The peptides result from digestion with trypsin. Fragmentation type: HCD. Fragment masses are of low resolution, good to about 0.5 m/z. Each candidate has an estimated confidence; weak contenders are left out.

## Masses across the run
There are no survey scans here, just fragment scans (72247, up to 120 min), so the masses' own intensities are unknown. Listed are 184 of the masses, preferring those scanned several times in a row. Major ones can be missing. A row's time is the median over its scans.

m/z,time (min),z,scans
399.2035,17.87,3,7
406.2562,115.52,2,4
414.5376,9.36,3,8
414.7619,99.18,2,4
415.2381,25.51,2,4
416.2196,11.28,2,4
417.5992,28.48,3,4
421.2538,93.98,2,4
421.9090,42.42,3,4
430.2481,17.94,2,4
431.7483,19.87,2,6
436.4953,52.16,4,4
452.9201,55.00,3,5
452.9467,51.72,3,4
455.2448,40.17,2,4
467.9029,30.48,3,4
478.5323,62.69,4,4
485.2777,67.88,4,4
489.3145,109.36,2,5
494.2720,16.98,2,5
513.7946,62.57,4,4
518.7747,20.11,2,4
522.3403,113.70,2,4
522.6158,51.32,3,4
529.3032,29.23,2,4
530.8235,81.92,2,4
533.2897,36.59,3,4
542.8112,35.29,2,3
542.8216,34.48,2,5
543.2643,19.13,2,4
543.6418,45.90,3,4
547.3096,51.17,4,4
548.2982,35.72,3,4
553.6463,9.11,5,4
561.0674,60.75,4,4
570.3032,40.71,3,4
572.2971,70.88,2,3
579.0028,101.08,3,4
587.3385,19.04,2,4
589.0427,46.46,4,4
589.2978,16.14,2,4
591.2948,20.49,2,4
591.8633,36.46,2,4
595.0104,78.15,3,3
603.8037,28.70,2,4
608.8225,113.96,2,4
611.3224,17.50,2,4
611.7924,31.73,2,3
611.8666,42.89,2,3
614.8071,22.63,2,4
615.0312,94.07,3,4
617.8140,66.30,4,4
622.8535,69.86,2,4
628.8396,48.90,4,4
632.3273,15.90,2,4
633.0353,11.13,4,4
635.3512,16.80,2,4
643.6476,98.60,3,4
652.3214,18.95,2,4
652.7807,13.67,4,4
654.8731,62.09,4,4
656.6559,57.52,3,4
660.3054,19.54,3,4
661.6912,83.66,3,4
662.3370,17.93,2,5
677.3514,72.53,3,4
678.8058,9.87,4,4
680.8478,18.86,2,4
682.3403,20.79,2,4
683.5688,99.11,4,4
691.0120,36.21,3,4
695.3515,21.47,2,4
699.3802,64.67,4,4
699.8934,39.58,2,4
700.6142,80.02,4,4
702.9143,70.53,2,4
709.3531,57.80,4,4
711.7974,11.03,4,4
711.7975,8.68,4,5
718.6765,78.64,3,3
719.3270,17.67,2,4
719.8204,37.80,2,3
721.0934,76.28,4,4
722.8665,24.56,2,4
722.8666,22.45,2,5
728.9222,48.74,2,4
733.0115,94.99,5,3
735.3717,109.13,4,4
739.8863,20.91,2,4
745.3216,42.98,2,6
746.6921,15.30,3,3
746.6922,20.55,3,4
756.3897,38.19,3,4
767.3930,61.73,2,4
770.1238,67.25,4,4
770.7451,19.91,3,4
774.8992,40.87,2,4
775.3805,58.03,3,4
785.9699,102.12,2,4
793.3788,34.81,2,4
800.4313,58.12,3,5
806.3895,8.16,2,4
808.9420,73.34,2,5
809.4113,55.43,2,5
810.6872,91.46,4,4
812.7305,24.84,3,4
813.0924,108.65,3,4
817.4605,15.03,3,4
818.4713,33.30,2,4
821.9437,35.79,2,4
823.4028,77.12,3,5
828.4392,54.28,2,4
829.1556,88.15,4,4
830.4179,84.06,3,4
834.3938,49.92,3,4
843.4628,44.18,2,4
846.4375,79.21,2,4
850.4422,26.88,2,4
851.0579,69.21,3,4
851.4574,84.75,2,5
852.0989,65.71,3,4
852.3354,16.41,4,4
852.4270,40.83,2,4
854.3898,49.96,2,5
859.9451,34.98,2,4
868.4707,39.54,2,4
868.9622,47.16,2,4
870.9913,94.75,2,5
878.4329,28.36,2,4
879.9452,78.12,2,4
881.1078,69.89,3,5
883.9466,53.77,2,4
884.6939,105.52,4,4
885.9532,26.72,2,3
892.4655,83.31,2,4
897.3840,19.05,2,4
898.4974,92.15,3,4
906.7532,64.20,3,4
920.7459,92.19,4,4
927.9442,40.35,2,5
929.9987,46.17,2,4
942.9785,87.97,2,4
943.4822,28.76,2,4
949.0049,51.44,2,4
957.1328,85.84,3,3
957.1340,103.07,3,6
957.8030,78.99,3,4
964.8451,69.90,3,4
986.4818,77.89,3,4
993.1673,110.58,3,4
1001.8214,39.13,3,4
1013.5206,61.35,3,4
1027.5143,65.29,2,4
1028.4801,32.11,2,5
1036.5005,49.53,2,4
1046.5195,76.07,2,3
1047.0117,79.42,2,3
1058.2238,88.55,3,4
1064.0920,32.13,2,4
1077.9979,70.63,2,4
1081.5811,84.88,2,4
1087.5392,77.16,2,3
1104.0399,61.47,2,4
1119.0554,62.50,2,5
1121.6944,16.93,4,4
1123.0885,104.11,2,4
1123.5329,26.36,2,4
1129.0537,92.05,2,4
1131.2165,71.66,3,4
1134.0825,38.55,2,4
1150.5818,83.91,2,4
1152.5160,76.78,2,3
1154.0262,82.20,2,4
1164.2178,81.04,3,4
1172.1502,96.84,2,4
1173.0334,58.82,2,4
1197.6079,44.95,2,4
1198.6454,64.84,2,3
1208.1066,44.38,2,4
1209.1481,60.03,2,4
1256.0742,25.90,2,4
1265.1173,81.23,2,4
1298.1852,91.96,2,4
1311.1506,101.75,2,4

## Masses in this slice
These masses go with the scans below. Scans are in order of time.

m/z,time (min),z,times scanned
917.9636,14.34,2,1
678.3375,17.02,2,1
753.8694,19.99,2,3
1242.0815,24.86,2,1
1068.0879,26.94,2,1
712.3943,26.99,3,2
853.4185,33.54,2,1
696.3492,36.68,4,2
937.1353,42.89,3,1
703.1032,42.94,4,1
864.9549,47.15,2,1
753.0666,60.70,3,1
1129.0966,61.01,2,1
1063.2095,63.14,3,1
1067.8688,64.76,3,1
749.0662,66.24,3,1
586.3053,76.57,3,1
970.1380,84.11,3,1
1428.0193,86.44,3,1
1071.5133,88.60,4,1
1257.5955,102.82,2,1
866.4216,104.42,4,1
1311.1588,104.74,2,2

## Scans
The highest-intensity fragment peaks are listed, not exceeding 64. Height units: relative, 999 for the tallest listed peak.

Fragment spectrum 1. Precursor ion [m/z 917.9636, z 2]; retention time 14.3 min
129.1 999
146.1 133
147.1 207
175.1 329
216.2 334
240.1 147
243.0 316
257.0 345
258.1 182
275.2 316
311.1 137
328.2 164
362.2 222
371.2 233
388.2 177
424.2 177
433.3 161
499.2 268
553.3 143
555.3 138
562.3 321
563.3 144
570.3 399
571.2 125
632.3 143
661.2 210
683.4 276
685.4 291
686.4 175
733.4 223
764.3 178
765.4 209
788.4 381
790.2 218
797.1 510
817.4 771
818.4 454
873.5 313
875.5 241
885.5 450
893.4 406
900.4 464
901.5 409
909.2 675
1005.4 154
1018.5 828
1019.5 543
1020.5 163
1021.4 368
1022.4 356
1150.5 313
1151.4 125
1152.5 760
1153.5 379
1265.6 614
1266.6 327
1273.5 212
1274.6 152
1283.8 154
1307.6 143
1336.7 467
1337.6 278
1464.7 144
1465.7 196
Identified fragments: 129.1 [y1-H2O], 147.1 [y1], 243.0 [b2], 275.2 [y2], 362.2 [y3], 371.2 [b3], 433.3 [y4], 499.2 [b4], 553.3 [b5-NH3], 562.3 [y5], 563.3 [y5 M+1], 570.3 [b5], 571.2 [b5 M+1], 683.4 [b6], 764.3 [y7], 797.1 [y14^2], 893.4 [y8], 909.2 [p-H2O^2], 1021.4 [y9], 1152.5 [y10], 1153.5 [y10 M+1], 1265.6 [y11], 1266.6 [y11 M+1], 1273.5 [b11], 1274.6 [b11 M+1], 1336.7 [y12], 1337.6 [y12 M+1], 1464.7 [y13]
Likeliest peptide: LEQQALMKESDEASKK (0.99)

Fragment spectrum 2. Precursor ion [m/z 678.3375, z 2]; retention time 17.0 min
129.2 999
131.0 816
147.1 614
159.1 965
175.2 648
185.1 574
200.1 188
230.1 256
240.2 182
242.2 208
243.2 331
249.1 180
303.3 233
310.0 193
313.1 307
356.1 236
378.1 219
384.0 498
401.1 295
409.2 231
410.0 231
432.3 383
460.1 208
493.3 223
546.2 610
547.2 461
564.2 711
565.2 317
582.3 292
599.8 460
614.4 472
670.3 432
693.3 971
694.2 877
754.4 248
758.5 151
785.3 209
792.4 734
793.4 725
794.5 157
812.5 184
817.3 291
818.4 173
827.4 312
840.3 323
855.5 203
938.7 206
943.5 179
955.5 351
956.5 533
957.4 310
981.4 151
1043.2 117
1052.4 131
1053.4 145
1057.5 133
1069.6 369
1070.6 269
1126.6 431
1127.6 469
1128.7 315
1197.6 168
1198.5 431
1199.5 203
Identified fragments: 129.2 [y1-H2O], 131.0 [a2], 147.1 [y1], 159.1 [b2], 230.1 [b3], 303.3 [y2], 401.1 [b5], 432.3 [y3], 546.2 [y4], 564.2 [b6], 565.2 [b6 M+1], 599.8 [y10^2], 693.3 [y5], 792.4 [y6], 955.5 [y7], 1052.4 [y8-NH3], 1053.4 [b10], 1069.6 [y8], 1070.6 [y8 M+1], 1126.6 [y9], 1197.6 [y10]
Likeliest peptide: SAAGNYVFNERK (0.99)

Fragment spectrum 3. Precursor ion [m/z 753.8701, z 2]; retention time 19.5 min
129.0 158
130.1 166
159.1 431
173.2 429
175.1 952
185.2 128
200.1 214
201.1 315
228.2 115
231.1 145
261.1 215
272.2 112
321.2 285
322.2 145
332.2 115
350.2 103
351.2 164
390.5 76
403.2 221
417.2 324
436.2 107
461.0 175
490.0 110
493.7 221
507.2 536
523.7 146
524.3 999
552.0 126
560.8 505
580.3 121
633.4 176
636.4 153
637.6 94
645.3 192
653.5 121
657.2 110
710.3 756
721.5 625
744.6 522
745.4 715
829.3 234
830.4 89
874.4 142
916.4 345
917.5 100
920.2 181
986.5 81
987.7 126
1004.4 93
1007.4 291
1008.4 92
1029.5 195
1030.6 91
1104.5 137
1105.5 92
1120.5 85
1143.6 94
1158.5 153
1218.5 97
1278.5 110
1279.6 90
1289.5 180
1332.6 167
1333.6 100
Identified fragments: 173.2 [a2], 175.1 [y1], 201.1 [b2], 272.2 [y2-NH3], 332.2 [b3], 403.2 [y3], 461.0 [b4], 523.7 [y9^2], 633.4 [y5], 710.3 [y12^2], 744.6 [p-H2O^2], 874.4 [b8], 1029.5 [y9-NH3], 1030.6 [y9-NH3 M+1], 1104.5 [b10], 1105.5 [b10 M+1], 1158.5 [y10-NH3], 1218.5 [b11], 1289.5 [y11-NH3], 1332.6 [b12], 1333.6 [b12 M+1]
Likeliest peptide: SIMELSGRTENNR (0.95)

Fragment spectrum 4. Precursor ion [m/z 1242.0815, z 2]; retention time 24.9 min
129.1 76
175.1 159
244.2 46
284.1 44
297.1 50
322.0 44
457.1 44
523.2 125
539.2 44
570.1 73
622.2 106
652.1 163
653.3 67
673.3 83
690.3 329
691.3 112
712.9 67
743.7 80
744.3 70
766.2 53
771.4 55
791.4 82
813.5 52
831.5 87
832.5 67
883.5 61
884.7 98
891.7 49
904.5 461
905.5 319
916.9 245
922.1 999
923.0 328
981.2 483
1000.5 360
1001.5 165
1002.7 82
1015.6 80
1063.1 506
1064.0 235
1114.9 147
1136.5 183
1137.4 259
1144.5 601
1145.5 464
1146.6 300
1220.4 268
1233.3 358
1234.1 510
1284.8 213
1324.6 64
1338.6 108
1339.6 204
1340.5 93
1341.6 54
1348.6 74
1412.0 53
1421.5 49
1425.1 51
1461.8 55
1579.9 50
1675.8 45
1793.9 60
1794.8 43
Identified fragments: 175.1 [y1], 523.2 [b5], 652.1 [b6], 673.3 [y5-NH3], 690.3 [y5], 691.3 [y5 M+1], 916.9 [y16^2], 981.2 [y17^2], 1015.6 [y8], 1233.3 [p-H2O^2], 1339.6 [a13], 1793.9 [b17], 1794.8 [b17 M+1]
Likeliest peptide: AAHQDEPQFGAQSTPLDERTER (0.60)

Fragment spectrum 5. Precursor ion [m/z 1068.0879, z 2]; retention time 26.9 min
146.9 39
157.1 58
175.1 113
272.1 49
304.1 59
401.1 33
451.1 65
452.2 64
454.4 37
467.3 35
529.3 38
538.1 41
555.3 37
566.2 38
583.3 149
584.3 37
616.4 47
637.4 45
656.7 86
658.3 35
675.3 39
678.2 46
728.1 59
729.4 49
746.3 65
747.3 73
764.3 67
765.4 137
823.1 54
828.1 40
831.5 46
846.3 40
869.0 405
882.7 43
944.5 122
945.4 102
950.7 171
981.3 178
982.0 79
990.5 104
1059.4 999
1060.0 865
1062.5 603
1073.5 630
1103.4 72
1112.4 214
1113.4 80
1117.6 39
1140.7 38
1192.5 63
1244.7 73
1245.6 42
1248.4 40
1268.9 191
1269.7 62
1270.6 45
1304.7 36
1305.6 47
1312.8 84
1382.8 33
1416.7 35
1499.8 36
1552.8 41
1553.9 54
Identified fragments: 157.1 [y1-H2O], 175.1 [y1], 272.1 [y3-NH3], 454.4 [b4], 529.3 [y6-NH3], 555.3 [a5], 566.2 [b5-NH3], 583.3 [b5], 584.3 [b5 M+1], 981.3 [b20^2 or y20-H2O^2], 990.5 [y20^2], 1059.4 [p-H2O^2], 1060.0 [p-NH3^2], 1062.5 [b9], 1073.5 [y12], 1192.5 [a11], 1552.8 [y16]
Likeliest peptide: RLLAEHNLDASAIKGTGVGGR (0.90)

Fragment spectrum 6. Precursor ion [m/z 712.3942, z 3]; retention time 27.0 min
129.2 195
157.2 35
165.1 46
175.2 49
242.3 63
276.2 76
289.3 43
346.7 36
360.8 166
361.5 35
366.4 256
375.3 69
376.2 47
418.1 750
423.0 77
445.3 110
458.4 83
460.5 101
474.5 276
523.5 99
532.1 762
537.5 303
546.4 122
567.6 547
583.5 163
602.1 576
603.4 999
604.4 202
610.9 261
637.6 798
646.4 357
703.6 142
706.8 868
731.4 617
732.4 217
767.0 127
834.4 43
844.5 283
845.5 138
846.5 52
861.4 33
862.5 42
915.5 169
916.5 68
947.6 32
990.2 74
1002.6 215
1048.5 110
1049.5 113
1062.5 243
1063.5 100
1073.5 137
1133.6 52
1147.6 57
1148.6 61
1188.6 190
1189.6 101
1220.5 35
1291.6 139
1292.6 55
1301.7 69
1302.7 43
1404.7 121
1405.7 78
The same neutral mass as scan 5, at another charge and at about the same time. The peaks in common include that scan's b9, y1, y12 and y20^2.
Identified fragments: 129.2 [a1], 175.2 [y1], 242.3 [a2], 289.3 [y3], 360.8 [b6^2], 366.4 [y8^2], 418.1 [b7^2], 423.0 [y9^2], 445.3 [y5], 458.4 [y10^2], 474.5 [b8^2], 532.1 [b9^2], 537.5 [y12^2], 546.4 [y6], 567.6 [b10^2], 583.5 [b17^3 or b5], 603.4 [y7], 604.4 [y7 M+1], 610.9 [b11^2], 637.6 [b12-H2O^2], 646.4 [b12^2], 731.4 [y8], 732.4 [y8 M+1], 767.0 [b14^2], 834.4 [b7], 844.5 [y9], 845.5 [y9 M+1], 915.5 [y10], 916.5 [y10 M+1], 947.6 [b8], 990.2 [y20^2], 1002.6 [y11], 1062.5 [b9], 1063.5 [b9 M+1], 1073.5 [y12], 1133.6 [b10], 1188.6 [y13], 1189.6 [y13 M+1], 1220.5 [b11], 1291.6 [b12], 1292.6 [b12 M+1], 1301.7 [y14], 1302.7 [y14 M+1], 1404.7 [b13], 1405.7 [b13 M+1]
Likeliest peptide: RLLAEHNLDASAIKGTGVGGR (0.99)

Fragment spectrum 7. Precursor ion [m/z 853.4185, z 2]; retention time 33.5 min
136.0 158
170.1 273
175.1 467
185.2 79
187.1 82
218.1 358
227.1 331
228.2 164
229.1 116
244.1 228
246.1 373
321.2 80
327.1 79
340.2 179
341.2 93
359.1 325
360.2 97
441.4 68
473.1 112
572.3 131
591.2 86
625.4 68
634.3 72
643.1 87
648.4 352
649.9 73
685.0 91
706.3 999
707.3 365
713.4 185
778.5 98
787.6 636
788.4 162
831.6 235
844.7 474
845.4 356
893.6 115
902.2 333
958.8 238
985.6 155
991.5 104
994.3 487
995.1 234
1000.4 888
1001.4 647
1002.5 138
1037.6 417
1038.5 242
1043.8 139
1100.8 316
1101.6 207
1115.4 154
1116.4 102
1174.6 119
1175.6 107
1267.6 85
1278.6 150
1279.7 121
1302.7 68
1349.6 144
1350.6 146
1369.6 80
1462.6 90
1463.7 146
Identified fragments: 136.0 [imm(Y)], 175.1 [y1], 227.1 [b2-NH3], 244.1 [b2], 321.2 [y2-NH3], 340.2 [b3-NH3], 591.2 [b5], 625.4 [b11-H2O^2], 634.3 [b11^2], 685.0 [b12^2], 706.3 [b6], 707.3 [b6 M+1], 844.7 [p-H2O^2], 1000.4 [y8], 1001.4 [y8 M+1], 1115.4 [y9], 1116.4 [y9 M+1], 1267.6 [b11], 1278.6 [y10], 1279.7 [y10 M+1], 1349.6 [y11], 1350.6 [b12-H2O], 1462.6 [y12]
Likeliest peptide: SRLAYDGLNYNTYR (0.99)

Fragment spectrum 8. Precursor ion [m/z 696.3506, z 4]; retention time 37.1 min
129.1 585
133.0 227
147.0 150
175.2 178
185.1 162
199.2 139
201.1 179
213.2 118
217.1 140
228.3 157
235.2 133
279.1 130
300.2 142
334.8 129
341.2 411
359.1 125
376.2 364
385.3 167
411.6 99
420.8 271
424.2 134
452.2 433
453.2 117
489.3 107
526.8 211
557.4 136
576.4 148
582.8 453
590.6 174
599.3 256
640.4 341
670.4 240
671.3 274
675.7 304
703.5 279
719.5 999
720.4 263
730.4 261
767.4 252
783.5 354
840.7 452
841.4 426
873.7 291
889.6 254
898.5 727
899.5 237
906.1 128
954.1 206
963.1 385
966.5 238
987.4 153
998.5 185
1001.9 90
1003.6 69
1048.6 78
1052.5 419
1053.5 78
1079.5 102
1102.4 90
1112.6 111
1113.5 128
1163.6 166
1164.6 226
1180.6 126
Identified fragments: 129.1 [y1-H2O], 147.0 [y1], 300.2 [b5^2], 424.2 [a4], 452.2 [b4], 453.2 [b4 M+1], 489.3 [y4], 599.3 [b5 or y5-H2O], 640.4 [y11^2], 675.7 [y12^2], 719.5 [y13^2], 730.4 [y6], 783.5 [y14^2], 840.7 [y15^2], 889.6 [y16-H2O^2], 898.5 [y16^2], 954.1 [y17-H2O^2], 963.1 [y17^2], 966.5 [y8], 987.4 [b9], 998.5 [y18^2], 1079.5 [y9], 1102.4 [b10], 1163.6 [y10-NH3], 1180.6 [y10]
Likeliest peptide: HSQVFSTAEDN(deam)QSAVTIHVLQGERK (0.85) or HSQVFSTAEDNQ(deam)SAVTIHVLQGERK (0.10)
The fragments leave the site open.

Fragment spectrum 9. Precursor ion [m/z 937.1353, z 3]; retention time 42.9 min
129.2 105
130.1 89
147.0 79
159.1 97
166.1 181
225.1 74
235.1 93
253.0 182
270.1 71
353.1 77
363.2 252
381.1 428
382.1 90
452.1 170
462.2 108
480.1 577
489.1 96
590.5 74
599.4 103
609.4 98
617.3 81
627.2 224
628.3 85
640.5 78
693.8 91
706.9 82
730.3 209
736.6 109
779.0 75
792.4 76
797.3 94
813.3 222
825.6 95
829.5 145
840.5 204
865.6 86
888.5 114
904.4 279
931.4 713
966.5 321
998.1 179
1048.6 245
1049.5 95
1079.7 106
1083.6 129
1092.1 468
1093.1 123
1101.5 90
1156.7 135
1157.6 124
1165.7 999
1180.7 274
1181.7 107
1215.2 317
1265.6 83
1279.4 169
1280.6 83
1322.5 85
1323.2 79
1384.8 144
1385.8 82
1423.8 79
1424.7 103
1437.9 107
Relative to scan 8, this peptide measures about 27.01 Da heavier. Recurring here: that scan's y1, y4, y6, y8, y9, y11^2, y15^2 and y18^2.
Identified fragments: 147.0 [y1], 166.1 [b1], 225.1 [a2], 253.0 [b2], 353.1 [a3], 363.2 [b3-H2O], 381.1 [b3], 382.1 [b3 M+1], 452.1 [a4], 462.2 [b4-H2O], 480.1 [b4], 489.1 [y4], 617.3 [y5], 627.2 [b5], 628.3 [b5 M+1], 640.5 [y11^2], 730.3 [y6], 797.3 [b7-H2O], 829.5 [y7], 840.5 [y15^2], 888.5 [b24^3], 931.4 [p-H2O^3], 966.5 [y8], 998.1 [y18^2], 1048.6 [y19^2], 1079.7 [y9], 1092.1 [y20^2], 1156.7 [y21-H2O^2], 1165.7 [y21^2], 1180.7 [y10 or b22-H2O^2], 1215.2 [y22^2], 1279.4 [y23^2], 1322.5 [y24^2], 1437.9 [y13]
Likeliest peptide: (fo)-HSQVFSTAEDNQSAVTIHVLQGERK (0.90)

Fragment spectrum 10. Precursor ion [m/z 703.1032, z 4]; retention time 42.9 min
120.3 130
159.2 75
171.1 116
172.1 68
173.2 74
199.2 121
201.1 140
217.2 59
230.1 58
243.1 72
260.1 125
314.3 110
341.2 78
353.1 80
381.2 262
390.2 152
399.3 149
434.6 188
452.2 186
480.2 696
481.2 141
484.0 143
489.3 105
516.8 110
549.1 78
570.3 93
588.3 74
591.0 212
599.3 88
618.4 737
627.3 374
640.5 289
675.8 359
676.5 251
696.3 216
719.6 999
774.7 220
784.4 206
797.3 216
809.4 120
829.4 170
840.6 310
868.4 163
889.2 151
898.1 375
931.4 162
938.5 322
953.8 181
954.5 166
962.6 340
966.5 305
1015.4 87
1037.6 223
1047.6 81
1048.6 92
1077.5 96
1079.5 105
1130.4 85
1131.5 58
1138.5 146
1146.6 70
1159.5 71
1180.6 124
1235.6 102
Identified fragments: 314.3 [b5^2], 353.1 [a3], 381.2 [b3], 452.2 [a4], 480.2 [b4], 481.2 [b4 M+1], 484.0 [y8^2], 489.3 [y4], 591.0 [y10^2], 627.3 [b5], 640.5 [y11^2], 675.8 [y12^2], 696.3 [b6-H2O], 719.6 [y13^2], 774.7 [b21^3 or y14-H2O^2], 797.3 [b7-H2O], 829.4 [y7], 840.6 [y15^2], 868.4 [b8-H2O], 898.1 [y16^2], 962.6 [y17^2], 966.5 [y8], 1015.4 [b9], 1048.6 [y19^2], 1079.5 [y9], 1130.4 [b10], 1131.5 [b10 M+1], 1180.6 [y10]
Likeliest peptide: (fo)-HSQVFSTAEDNQSAVTIHVLQGERK (0.35) or HS(fo)QVFSTAEDNQSAVTIHVLQGERK (0.35)
The fragments leave the site open.

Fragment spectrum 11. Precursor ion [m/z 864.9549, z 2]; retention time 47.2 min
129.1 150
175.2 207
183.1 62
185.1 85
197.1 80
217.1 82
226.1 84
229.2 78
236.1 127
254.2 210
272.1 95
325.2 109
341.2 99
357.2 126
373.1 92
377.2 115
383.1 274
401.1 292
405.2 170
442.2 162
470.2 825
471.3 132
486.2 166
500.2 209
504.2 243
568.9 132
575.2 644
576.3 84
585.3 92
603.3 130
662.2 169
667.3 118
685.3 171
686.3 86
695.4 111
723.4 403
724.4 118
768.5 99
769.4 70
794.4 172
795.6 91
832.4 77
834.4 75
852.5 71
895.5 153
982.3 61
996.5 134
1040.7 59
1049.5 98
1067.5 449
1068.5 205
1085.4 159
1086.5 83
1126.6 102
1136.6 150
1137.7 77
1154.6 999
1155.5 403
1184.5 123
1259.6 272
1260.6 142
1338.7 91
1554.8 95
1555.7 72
Identified fragments: 175.2 [y2], 357.2 [b3], 373.1 [y4-H2O], 442.2 [a4], 470.2 [b4], 471.3 [b4 M+1], 575.2 [y6], 576.3 [y6 M+1], 662.2 [y7], 695.4 [a7], 723.4 [b7], 724.4 [b7 M+1], 794.4 [b8], 834.4 [y9], 895.5 [b9], 996.5 [b10], 1049.5 [b11-H2O], 1067.5 [b11], 1068.5 [b11 M+1], 1126.6 [a12], 1136.6 [b12-H2O], 1154.6 [b12], 1155.5 [b12 M+1], 1259.6 [y14], 1260.6 [y14 M+1], 1338.7 [b14], 1554.8 [b16], 1555.7 [b16 M+1]
Likeliest peptide: KVEIPGVATTASPSSEVG (0.99)

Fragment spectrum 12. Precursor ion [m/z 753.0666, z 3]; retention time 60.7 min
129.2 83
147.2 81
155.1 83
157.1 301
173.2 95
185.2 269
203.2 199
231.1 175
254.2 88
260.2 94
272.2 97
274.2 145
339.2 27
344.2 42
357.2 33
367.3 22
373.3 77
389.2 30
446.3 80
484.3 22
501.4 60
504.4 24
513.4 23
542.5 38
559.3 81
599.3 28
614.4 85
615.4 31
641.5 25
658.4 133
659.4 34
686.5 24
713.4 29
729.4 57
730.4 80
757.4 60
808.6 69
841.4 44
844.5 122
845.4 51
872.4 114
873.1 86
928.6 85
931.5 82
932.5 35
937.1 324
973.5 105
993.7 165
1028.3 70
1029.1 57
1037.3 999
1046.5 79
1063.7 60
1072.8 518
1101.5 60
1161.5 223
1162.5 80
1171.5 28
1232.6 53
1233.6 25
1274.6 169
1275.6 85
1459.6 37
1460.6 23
Identified fragments: 129.2 [y1-H2O], 147.2 [y1], 157.1 [a2], 185.2 [b2], 254.2 [b3-H2O], 260.2 [y2], 272.2 [b3], 367.3 [b4-H2O], 373.3 [y3], 484.3 [y4-NH3], 501.4 [y4], 504.4 [b9-H2O^2], 513.4 [b9^2], 614.4 [y5], 615.4 [y5 M+1], 729.4 [y6], 730.4 [y12^2], 808.6 [y13^2], 844.5 [y7], 845.4 [y7 M+1], 872.4 [y14^2], 937.1 [y15^2], 973.5 [y8], 993.7 [y16^2], 1037.3 [y17^2], 1063.7 [y18-H2O^2], 1072.8 [y18^2], 1101.5 [y9], 1232.6 [y10], 1233.6 [y10 M+1], 1459.6 [y12], 1460.6 [y12 M+1]
Likeliest peptide: IASLEQRVQMQEDDIQLLK (0.99)

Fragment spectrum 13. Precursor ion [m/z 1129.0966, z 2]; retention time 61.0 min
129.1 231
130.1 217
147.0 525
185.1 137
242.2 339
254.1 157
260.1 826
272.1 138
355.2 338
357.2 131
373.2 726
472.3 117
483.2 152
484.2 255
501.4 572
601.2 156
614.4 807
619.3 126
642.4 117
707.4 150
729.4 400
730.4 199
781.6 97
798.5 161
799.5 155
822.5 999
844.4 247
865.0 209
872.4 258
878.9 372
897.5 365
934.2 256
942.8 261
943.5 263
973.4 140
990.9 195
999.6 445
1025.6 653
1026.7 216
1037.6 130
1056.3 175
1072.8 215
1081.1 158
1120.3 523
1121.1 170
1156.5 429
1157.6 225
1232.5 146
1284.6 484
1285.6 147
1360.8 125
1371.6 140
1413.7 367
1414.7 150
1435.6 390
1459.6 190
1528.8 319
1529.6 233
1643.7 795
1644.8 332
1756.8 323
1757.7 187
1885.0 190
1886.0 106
The same neutral mass as scan 12, in a different charge state and at about the same time. Shared peaks include that scan's y5, y6, y7, y8, y10, y12, y14^2 and y18^2.
Identified fragments: 129.1 [y1-H2O], 147.0 [y1], 185.1 [b2], 242.2 [y2-H2O], 254.1 [b3-H2O], 260.1 [y2], 272.1 [b3], 355.2 [y3-H2O], 357.2 [a4], 373.2 [y3], 484.2 [y4-NH3], 501.4 [y4], 614.4 [y5], 642.4 [b6], 707.4 [b12^2], 729.4 [y6], 730.4 [y6 M+1], 798.5 [b7], 822.5 [b14^2], 844.4 [y7], 872.4 [y14^2], 878.9 [b15^2], 897.5 [b8], 973.4 [y8], 999.6 [b17^2], 1025.6 [b9], 1026.7 [b9 M+1], 1072.8 [y18^2], 1120.3 [p-H2O^2], 1156.5 [b10], 1157.6 [b10 M+1], 1232.5 [y10], 1284.6 [b11], 1285.6 [b11 M+1], 1360.8 [y11], 1413.7 [b12], 1414.7 [b12 M+1], 1459.6 [y12], 1528.8 [b13], 1529.6 [b13 M+1], 1643.7 [b14], 1644.8 [b14 M+1], 1756.8 [b15], 1757.7 [b15 M+1], 1885.0 [b16], 1886.0 [b16 M+1]
Likeliest peptide: IASLEQRVQMQEDDIQLLK (0.99)

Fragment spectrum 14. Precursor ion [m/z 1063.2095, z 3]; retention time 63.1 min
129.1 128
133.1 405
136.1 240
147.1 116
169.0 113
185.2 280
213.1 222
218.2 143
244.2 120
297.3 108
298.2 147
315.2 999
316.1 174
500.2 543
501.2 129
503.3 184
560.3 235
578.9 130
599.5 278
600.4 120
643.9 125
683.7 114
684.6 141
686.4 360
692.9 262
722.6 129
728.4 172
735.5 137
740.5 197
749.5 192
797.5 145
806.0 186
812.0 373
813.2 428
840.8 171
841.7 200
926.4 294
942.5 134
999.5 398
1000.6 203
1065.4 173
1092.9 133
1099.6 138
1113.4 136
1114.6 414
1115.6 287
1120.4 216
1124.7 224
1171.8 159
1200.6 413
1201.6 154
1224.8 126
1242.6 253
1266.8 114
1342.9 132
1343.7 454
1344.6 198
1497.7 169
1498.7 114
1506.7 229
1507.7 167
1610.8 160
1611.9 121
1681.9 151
Identified fragments: -
Likeliest peptide: no reliable match

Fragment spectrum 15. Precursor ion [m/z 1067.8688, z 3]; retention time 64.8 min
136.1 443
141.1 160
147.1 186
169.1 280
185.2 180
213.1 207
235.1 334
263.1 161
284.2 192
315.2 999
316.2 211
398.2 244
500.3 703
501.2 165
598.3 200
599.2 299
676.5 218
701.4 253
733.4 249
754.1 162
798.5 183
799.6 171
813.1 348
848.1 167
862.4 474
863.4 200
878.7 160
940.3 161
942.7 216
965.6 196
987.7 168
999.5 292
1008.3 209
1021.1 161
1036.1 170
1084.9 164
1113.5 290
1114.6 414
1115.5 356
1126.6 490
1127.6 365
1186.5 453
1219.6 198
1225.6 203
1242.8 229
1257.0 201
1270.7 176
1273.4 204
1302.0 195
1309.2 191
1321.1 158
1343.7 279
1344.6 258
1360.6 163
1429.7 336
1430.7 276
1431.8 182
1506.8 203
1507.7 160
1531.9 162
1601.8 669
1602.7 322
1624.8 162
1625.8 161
Identified fragments: 136.1 [imm(Y)], 147.1 [y1], 185.2 [a2], 213.1 [b2], 315.2 [y3], 500.3 [y5], 501.2 [y5 M+1], 599.2 [y6], 813.1 [b15^2], 999.5 [y10], 1008.3 [y19^2], 1114.6 [y11], 1115.5 [y11 M+1], 1186.5 [b11], 1225.6 [y12-NH3], 1302.0 [b24^2], 1343.7 [y13], 1344.6 [y13 M+1], 1506.8 [y14], 1507.7 [y14 M+1], 1624.8 [b15], 1625.8 [b15 M+1]
Likeliest peptide: VLENAEGDRTTPS(fo)IIAYTQDGETLVGQPAK (0.80)

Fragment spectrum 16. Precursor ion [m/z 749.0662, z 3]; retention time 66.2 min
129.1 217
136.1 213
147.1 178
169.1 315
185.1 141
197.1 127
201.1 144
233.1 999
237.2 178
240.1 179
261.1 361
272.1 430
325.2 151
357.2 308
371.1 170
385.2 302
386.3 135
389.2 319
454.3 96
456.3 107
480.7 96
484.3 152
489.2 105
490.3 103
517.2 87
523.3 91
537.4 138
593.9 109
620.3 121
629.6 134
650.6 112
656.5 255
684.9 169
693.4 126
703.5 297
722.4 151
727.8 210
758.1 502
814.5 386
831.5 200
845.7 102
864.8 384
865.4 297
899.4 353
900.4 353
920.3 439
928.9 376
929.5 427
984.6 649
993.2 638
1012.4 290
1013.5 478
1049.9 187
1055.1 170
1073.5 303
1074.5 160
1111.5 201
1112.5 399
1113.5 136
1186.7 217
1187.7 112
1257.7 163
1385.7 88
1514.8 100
Identified fragments: 129.1 [y1-H2O], 147.1 [y1], 233.1 [a2], 261.1 [b2], 371.1 [b3-H2O], 389.2 [b3], 480.7 [y8^2], 489.2 [a4], 490.3 [y4], 517.2 [b4], 537.4 [y9^2], 593.9 [y10^2], 629.6 [y11^2], 693.4 [y12^2], 703.5 [y6], 758.1 [y13^2], 814.5 [y14^2], 831.5 [y7], 864.8 [y15^2], 928.9 [y16^2], 993.2 [y17^2], 1049.9 [y18^2 or b18^2], 1073.5 [y9], 1074.5 [y9 M+1], 1186.7 [y10], 1187.7 [y10 M+1], 1257.7 [y11], 1385.7 [y12], 1514.8 [y13]
Likeliest peptide: M(ox)LQQTIEQALLEQGRITEK (0.99)

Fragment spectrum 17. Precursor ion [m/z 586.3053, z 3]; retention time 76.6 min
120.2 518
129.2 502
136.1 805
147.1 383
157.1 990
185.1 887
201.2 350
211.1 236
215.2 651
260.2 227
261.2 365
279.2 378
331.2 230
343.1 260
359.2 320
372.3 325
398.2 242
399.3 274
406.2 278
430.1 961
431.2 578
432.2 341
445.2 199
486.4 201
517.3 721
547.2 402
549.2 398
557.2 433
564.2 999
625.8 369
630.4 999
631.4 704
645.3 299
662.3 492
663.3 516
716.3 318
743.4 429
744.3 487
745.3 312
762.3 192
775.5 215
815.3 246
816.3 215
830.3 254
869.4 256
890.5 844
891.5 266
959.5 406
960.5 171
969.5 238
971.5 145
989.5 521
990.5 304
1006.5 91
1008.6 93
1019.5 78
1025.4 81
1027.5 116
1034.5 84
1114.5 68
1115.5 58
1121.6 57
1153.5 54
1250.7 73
Identified fragments: -
Likeliest peptide: no reliable match

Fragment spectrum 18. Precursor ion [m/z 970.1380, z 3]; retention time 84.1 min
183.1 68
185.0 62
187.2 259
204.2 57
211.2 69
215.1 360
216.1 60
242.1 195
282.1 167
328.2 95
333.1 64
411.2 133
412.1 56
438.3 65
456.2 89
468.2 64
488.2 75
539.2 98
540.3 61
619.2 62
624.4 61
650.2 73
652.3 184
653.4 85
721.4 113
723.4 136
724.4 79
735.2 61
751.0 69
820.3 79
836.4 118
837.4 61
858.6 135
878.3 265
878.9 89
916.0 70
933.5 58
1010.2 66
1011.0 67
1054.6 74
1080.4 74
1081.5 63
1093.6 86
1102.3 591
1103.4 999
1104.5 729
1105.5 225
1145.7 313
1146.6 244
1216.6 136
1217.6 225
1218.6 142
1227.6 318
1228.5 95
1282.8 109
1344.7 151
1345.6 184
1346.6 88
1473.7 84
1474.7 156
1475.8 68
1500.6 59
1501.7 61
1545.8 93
Identified fragments: 187.2 [a2 or y2-NH3], 204.2 [y2], 215.1 [b2], 282.1 [y5^2], 328.2 [b3], 333.1 [y3], 411.2 [y8^2], 438.3 [b4-H2O], 456.2 [b4], 619.2 [b5], 650.2 [y6], 721.4 [y7], 735.2 [y20^3], 751.0 [y13^2], 820.3 [y8], 858.6 [y15^2], 916.0 [y16^2], 933.5 [y9], 1010.2 [y18^2], 1080.4 [y10], 1081.5 [y10 M+1], 1102.3 [y20^2], 1145.7 [y21^2], 1217.6 [y11], 1218.6 [y11 M+1], 1500.6 [y13], 1501.7 [y13 M+1]
Likeliest peptide: TLLQYSPSSTN(deam)SQPWHFIVASTEEGK (0.70) or TLLQYSPSSTNSQ(deam)PWHFIVASTEEGK (0.25)
The fragments leave the site open.

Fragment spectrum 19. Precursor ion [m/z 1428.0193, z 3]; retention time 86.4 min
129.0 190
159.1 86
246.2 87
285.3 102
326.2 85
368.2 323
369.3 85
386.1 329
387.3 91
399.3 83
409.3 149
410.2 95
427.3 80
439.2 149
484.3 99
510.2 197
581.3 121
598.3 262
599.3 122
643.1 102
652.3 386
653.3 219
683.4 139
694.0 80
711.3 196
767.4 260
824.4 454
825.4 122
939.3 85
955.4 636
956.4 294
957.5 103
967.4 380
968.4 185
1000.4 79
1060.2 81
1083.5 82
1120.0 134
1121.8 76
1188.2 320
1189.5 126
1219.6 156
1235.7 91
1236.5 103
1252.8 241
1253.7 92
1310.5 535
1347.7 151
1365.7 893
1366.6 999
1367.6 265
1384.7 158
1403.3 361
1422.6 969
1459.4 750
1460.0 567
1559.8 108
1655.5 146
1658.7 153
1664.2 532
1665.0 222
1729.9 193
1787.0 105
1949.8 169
Identified fragments: 129.0 [y1-H2O], 159.1 [imm(W)], 246.2 [y2], 368.2 [b4-H2O], 369.3 [b4-H2O M+1], 386.1 [b4], 387.3 [b4 M+1], 409.3 [y3], 484.3 [y9^2], 510.2 [y4], 581.3 [y5], 598.3 [b6], 599.3 [b6 M+1], 652.3 [y6], 683.4 [y12^2 or a7], 711.3 [b7], 767.4 [y7], 824.4 [b8], 825.4 [b8 M+1], 955.4 [b9], 956.4 [b9 M+1], 967.4 [y9], 968.4 [y9 M+1], 1083.5 [y19-NH3^2 or y19-H2O^2], 1188.2 [b22^2], 1235.7 [y22^2], 1252.8 [b23^2], 1310.5 [b24^2], 1347.7 [y12-H2O], 1365.7 [y12], 1366.6 [y37^3], 1459.4 [b27^2], 1658.7 [b30^2], 1664.2 [y30^2], 1729.9 [y31^2]
Likeliest peptide: KGVTPDIIMPTGNEETETGEKFEDNALPWDSIDAATYVK (0.99)

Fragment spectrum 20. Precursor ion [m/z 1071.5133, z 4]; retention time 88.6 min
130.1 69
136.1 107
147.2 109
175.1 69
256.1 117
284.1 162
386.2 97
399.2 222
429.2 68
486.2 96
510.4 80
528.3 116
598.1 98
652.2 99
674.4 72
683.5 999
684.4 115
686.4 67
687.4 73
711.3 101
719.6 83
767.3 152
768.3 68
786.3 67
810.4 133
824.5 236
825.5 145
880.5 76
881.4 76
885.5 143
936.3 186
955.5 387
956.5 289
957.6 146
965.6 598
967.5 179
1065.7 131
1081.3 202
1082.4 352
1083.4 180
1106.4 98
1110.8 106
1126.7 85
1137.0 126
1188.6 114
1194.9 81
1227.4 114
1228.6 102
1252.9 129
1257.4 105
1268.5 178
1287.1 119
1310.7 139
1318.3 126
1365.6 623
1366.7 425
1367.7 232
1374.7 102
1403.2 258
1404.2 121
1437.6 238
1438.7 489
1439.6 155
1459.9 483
Against scan 19, this peptide measures about 0.99 Da heavier. Recurring here: that scan's b22^2, b24^2, b27^2, y4, y6, y7, y9 and y12.
Identified fragments: 130.1 [y1-NH3], 136.1 [imm(Y)], 147.2 [y1], 386.2 [b4], 510.4 [y4], 652.2 [y6], 674.4 [y12-H2O^2], 683.5 [y12^2], 711.3 [b7], 767.3 [y7], 768.3 [y7 M+1], 824.5 [b8], 825.5 [b8 M+1], 880.5 [y8], 955.5 [b9], 956.5 [b9 M+1], 967.5 [y9], 1082.4 [y10], 1083.4 [y10 M+1], 1188.6 [b22^2], 1268.5 [y11], 1310.7 [b24^2], 1365.6 [y12], 1366.7 [y12 M+1], 1403.2 [b26^2], 1437.6 [b14-NH3], 1459.9 [b27^2]
Likeliest peptide: KGVTPDIIMPTGN(deam)EETETGEKFEDNALPWDSIDAATYVK (0.65) or KGVTPDIIMPTGNEETETGEKFEDN(deam)ALPWDSIDAATYVK (0.10)
The fragments leave the site open.

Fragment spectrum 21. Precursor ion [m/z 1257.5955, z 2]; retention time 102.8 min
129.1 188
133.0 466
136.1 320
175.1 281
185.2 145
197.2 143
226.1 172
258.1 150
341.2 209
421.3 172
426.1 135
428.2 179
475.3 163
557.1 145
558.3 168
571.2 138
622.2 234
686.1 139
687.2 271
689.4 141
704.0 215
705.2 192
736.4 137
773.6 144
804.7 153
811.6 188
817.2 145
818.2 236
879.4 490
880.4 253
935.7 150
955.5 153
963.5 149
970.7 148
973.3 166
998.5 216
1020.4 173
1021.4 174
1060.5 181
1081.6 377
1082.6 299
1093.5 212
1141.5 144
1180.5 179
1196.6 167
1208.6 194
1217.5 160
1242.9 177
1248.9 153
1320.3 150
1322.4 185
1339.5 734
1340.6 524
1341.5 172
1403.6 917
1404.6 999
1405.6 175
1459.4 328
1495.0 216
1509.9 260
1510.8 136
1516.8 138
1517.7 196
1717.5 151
Identified fragments: 136.1 [imm(Y)], 175.1 [y1], 258.1 [b2], 421.3 [b3], 475.3 [y3], 622.2 [y4], 705.2 [b6-NH3], 998.5 [b8], 1020.4 [y7], 1093.5 [b9-H2O], 1208.6 [b10], 1403.6 [y11], 1404.6 [y11 M+1], 1516.8 [y12]
Likeliest peptide: QEYTSLLYIPSQAPWDM(ox)WNR (0.90)

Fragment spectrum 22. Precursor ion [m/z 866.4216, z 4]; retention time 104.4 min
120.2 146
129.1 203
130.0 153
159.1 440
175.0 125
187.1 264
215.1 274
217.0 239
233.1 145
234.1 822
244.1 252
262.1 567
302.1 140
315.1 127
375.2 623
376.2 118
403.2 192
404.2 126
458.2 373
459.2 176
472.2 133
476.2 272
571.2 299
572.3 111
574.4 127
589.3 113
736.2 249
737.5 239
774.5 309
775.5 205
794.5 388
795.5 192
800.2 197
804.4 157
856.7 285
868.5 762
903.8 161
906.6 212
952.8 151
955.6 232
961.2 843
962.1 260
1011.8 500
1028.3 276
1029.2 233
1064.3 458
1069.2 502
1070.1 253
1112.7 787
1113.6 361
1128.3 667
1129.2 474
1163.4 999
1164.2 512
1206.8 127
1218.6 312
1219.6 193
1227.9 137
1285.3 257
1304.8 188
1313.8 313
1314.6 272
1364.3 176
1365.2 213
Identified fragments: 120.2 [imm(F)], 159.1 [imm(W)], 234.1 [a2], 244.1 [b2-H2O], 262.1 [b2], 375.2 [b3], 376.2 [b3 M+1], 458.2 [b4-H2O or y4-H2O], 476.2 [y4 or b4], 571.2 [b5-H2O], 572.3 [b5-H2O M+1], 589.3 [b5], 736.2 [b6], 868.5 [y15^2], 1011.8 [y17^2], 1069.2 [y18^2], 1112.7 [y19^2], 1163.4 [y20^2], 1227.9 [y21^2], 1285.3 [y22^2], 1304.8 [y23-H2O^2], 1313.8 [y23^2], 1364.3 [y24^2]
Likeliest peptide: NFITLFTGNETSDTWFNAAIAMNKPW(ox)SEKL (0.65) or NFITLFTGNETSDTWFNAAIAM(ox)NKPWSEKL (0.30)
The fragments leave the site open.

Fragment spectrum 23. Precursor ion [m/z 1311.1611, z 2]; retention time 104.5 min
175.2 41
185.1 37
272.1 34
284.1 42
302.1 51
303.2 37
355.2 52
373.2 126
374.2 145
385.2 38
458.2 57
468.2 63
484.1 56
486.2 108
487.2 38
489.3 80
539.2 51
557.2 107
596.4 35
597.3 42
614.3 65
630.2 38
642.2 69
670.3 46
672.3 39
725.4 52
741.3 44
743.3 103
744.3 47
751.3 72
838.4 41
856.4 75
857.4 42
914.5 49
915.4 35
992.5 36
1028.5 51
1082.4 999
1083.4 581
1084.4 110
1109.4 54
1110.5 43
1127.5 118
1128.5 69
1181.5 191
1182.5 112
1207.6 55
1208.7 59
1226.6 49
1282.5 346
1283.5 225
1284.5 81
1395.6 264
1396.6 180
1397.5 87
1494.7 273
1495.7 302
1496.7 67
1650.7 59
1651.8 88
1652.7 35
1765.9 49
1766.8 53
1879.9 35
Identified fragments: 175.2 [y1], 284.1 [b3-H2O], 302.1 [b3], 355.2 [b4-H2O], 373.2 [b4], 374.2 [y3], 458.2 [a5], 468.2 [b5-H2O], 486.2 [b5], 487.2 [b5 M+1], 489.3 [y4], 539.2 [b6-H2O], 557.2 [b6], 596.4 [b7-H2O], 614.3 [b7], 725.4 [b8-H2O], 743.3 [b8], 744.3 [b8 M+1], 751.3 [y6], 838.4 [b9-H2O], 856.4 [b9], 857.4 [b9 M+1], 914.5 [y7], 915.4 [y7 M+1], 1028.5 [b11], 1082.4 [y9], 1083.4 [y9 M+1], 1109.4 [b12-H2O], 1110.5 [b12-H2O M+1], 1127.5 [b12], 1128.5 [b12 M+1], 1181.5 [y10], 1182.5 [y10 M+1], 1208.7 [b13-H2O], 1226.6 [b13], 1282.5 [y11], 1283.5 [y11 M+1], 1395.6 [y12], 1396.6 [y12 M+1], 1494.7 [y13], 1495.7 [y13 M+1], 1650.7 [y15], 1765.9 [y16], 1766.8 [y16 M+1]
Likeliest peptide: ATEALAGELDGVVITVPAYFDDAQR (0.99)

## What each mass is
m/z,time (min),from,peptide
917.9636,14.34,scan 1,LEQQALMKESDEASKK
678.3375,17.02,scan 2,SAAGNYVFNERK
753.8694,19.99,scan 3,SIMELSGRTENNR
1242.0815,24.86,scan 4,AAHQDEPQFGAQSTPLDERTER (uncertain)
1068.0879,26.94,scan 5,RLLAEHNLDASAIKGTGVGGR
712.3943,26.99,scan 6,RLLAEHNLDASAIKGTGVGGR
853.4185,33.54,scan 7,SRLAYDGLNYNTYR
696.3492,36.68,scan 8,HSQVFSTAEDN(deam)QSAVTIHVLQGERK (site uncertain)
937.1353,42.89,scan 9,(fo)-HSQVFSTAEDNQSAVTIHVLQGERK
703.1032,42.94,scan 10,(fo)-HSQVFSTAEDNQSAVTIHVLQGERK (only a guess)
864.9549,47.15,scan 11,KVEIPGVATTASPSSEVG
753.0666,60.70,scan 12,IASLEQRVQMQEDDIQLLK
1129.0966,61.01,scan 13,IASLEQRVQMQEDDIQLLK
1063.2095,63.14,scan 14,not assigned
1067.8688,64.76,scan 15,VLENAEGDRTTPS(fo)IIAYTQDGETLVGQPAK (uncertain)
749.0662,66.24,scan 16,M(ox)LQQTIEQALLEQGRITEK
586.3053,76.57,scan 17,not assigned
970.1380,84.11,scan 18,TLLQYSPSSTN(deam)SQPWHFIVASTEEGK (site uncertain)
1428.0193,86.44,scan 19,KGVTPDIIMPTGNEETETGEKFEDNALPWDSIDAATYVK
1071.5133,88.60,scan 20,KGVTPDIIMPTGN(deam)EETETGEKFEDNALPWDSIDAATYVK (uncertain)
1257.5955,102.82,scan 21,QEYTSLLYIPSQAPWDM(ox)WNR
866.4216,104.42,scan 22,NFITLFTGNETSDTWFNAAIAMNKPW(ox)SEKL (site uncertain)
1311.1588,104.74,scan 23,ATEALAGELDGVVITVPAYFDDAQR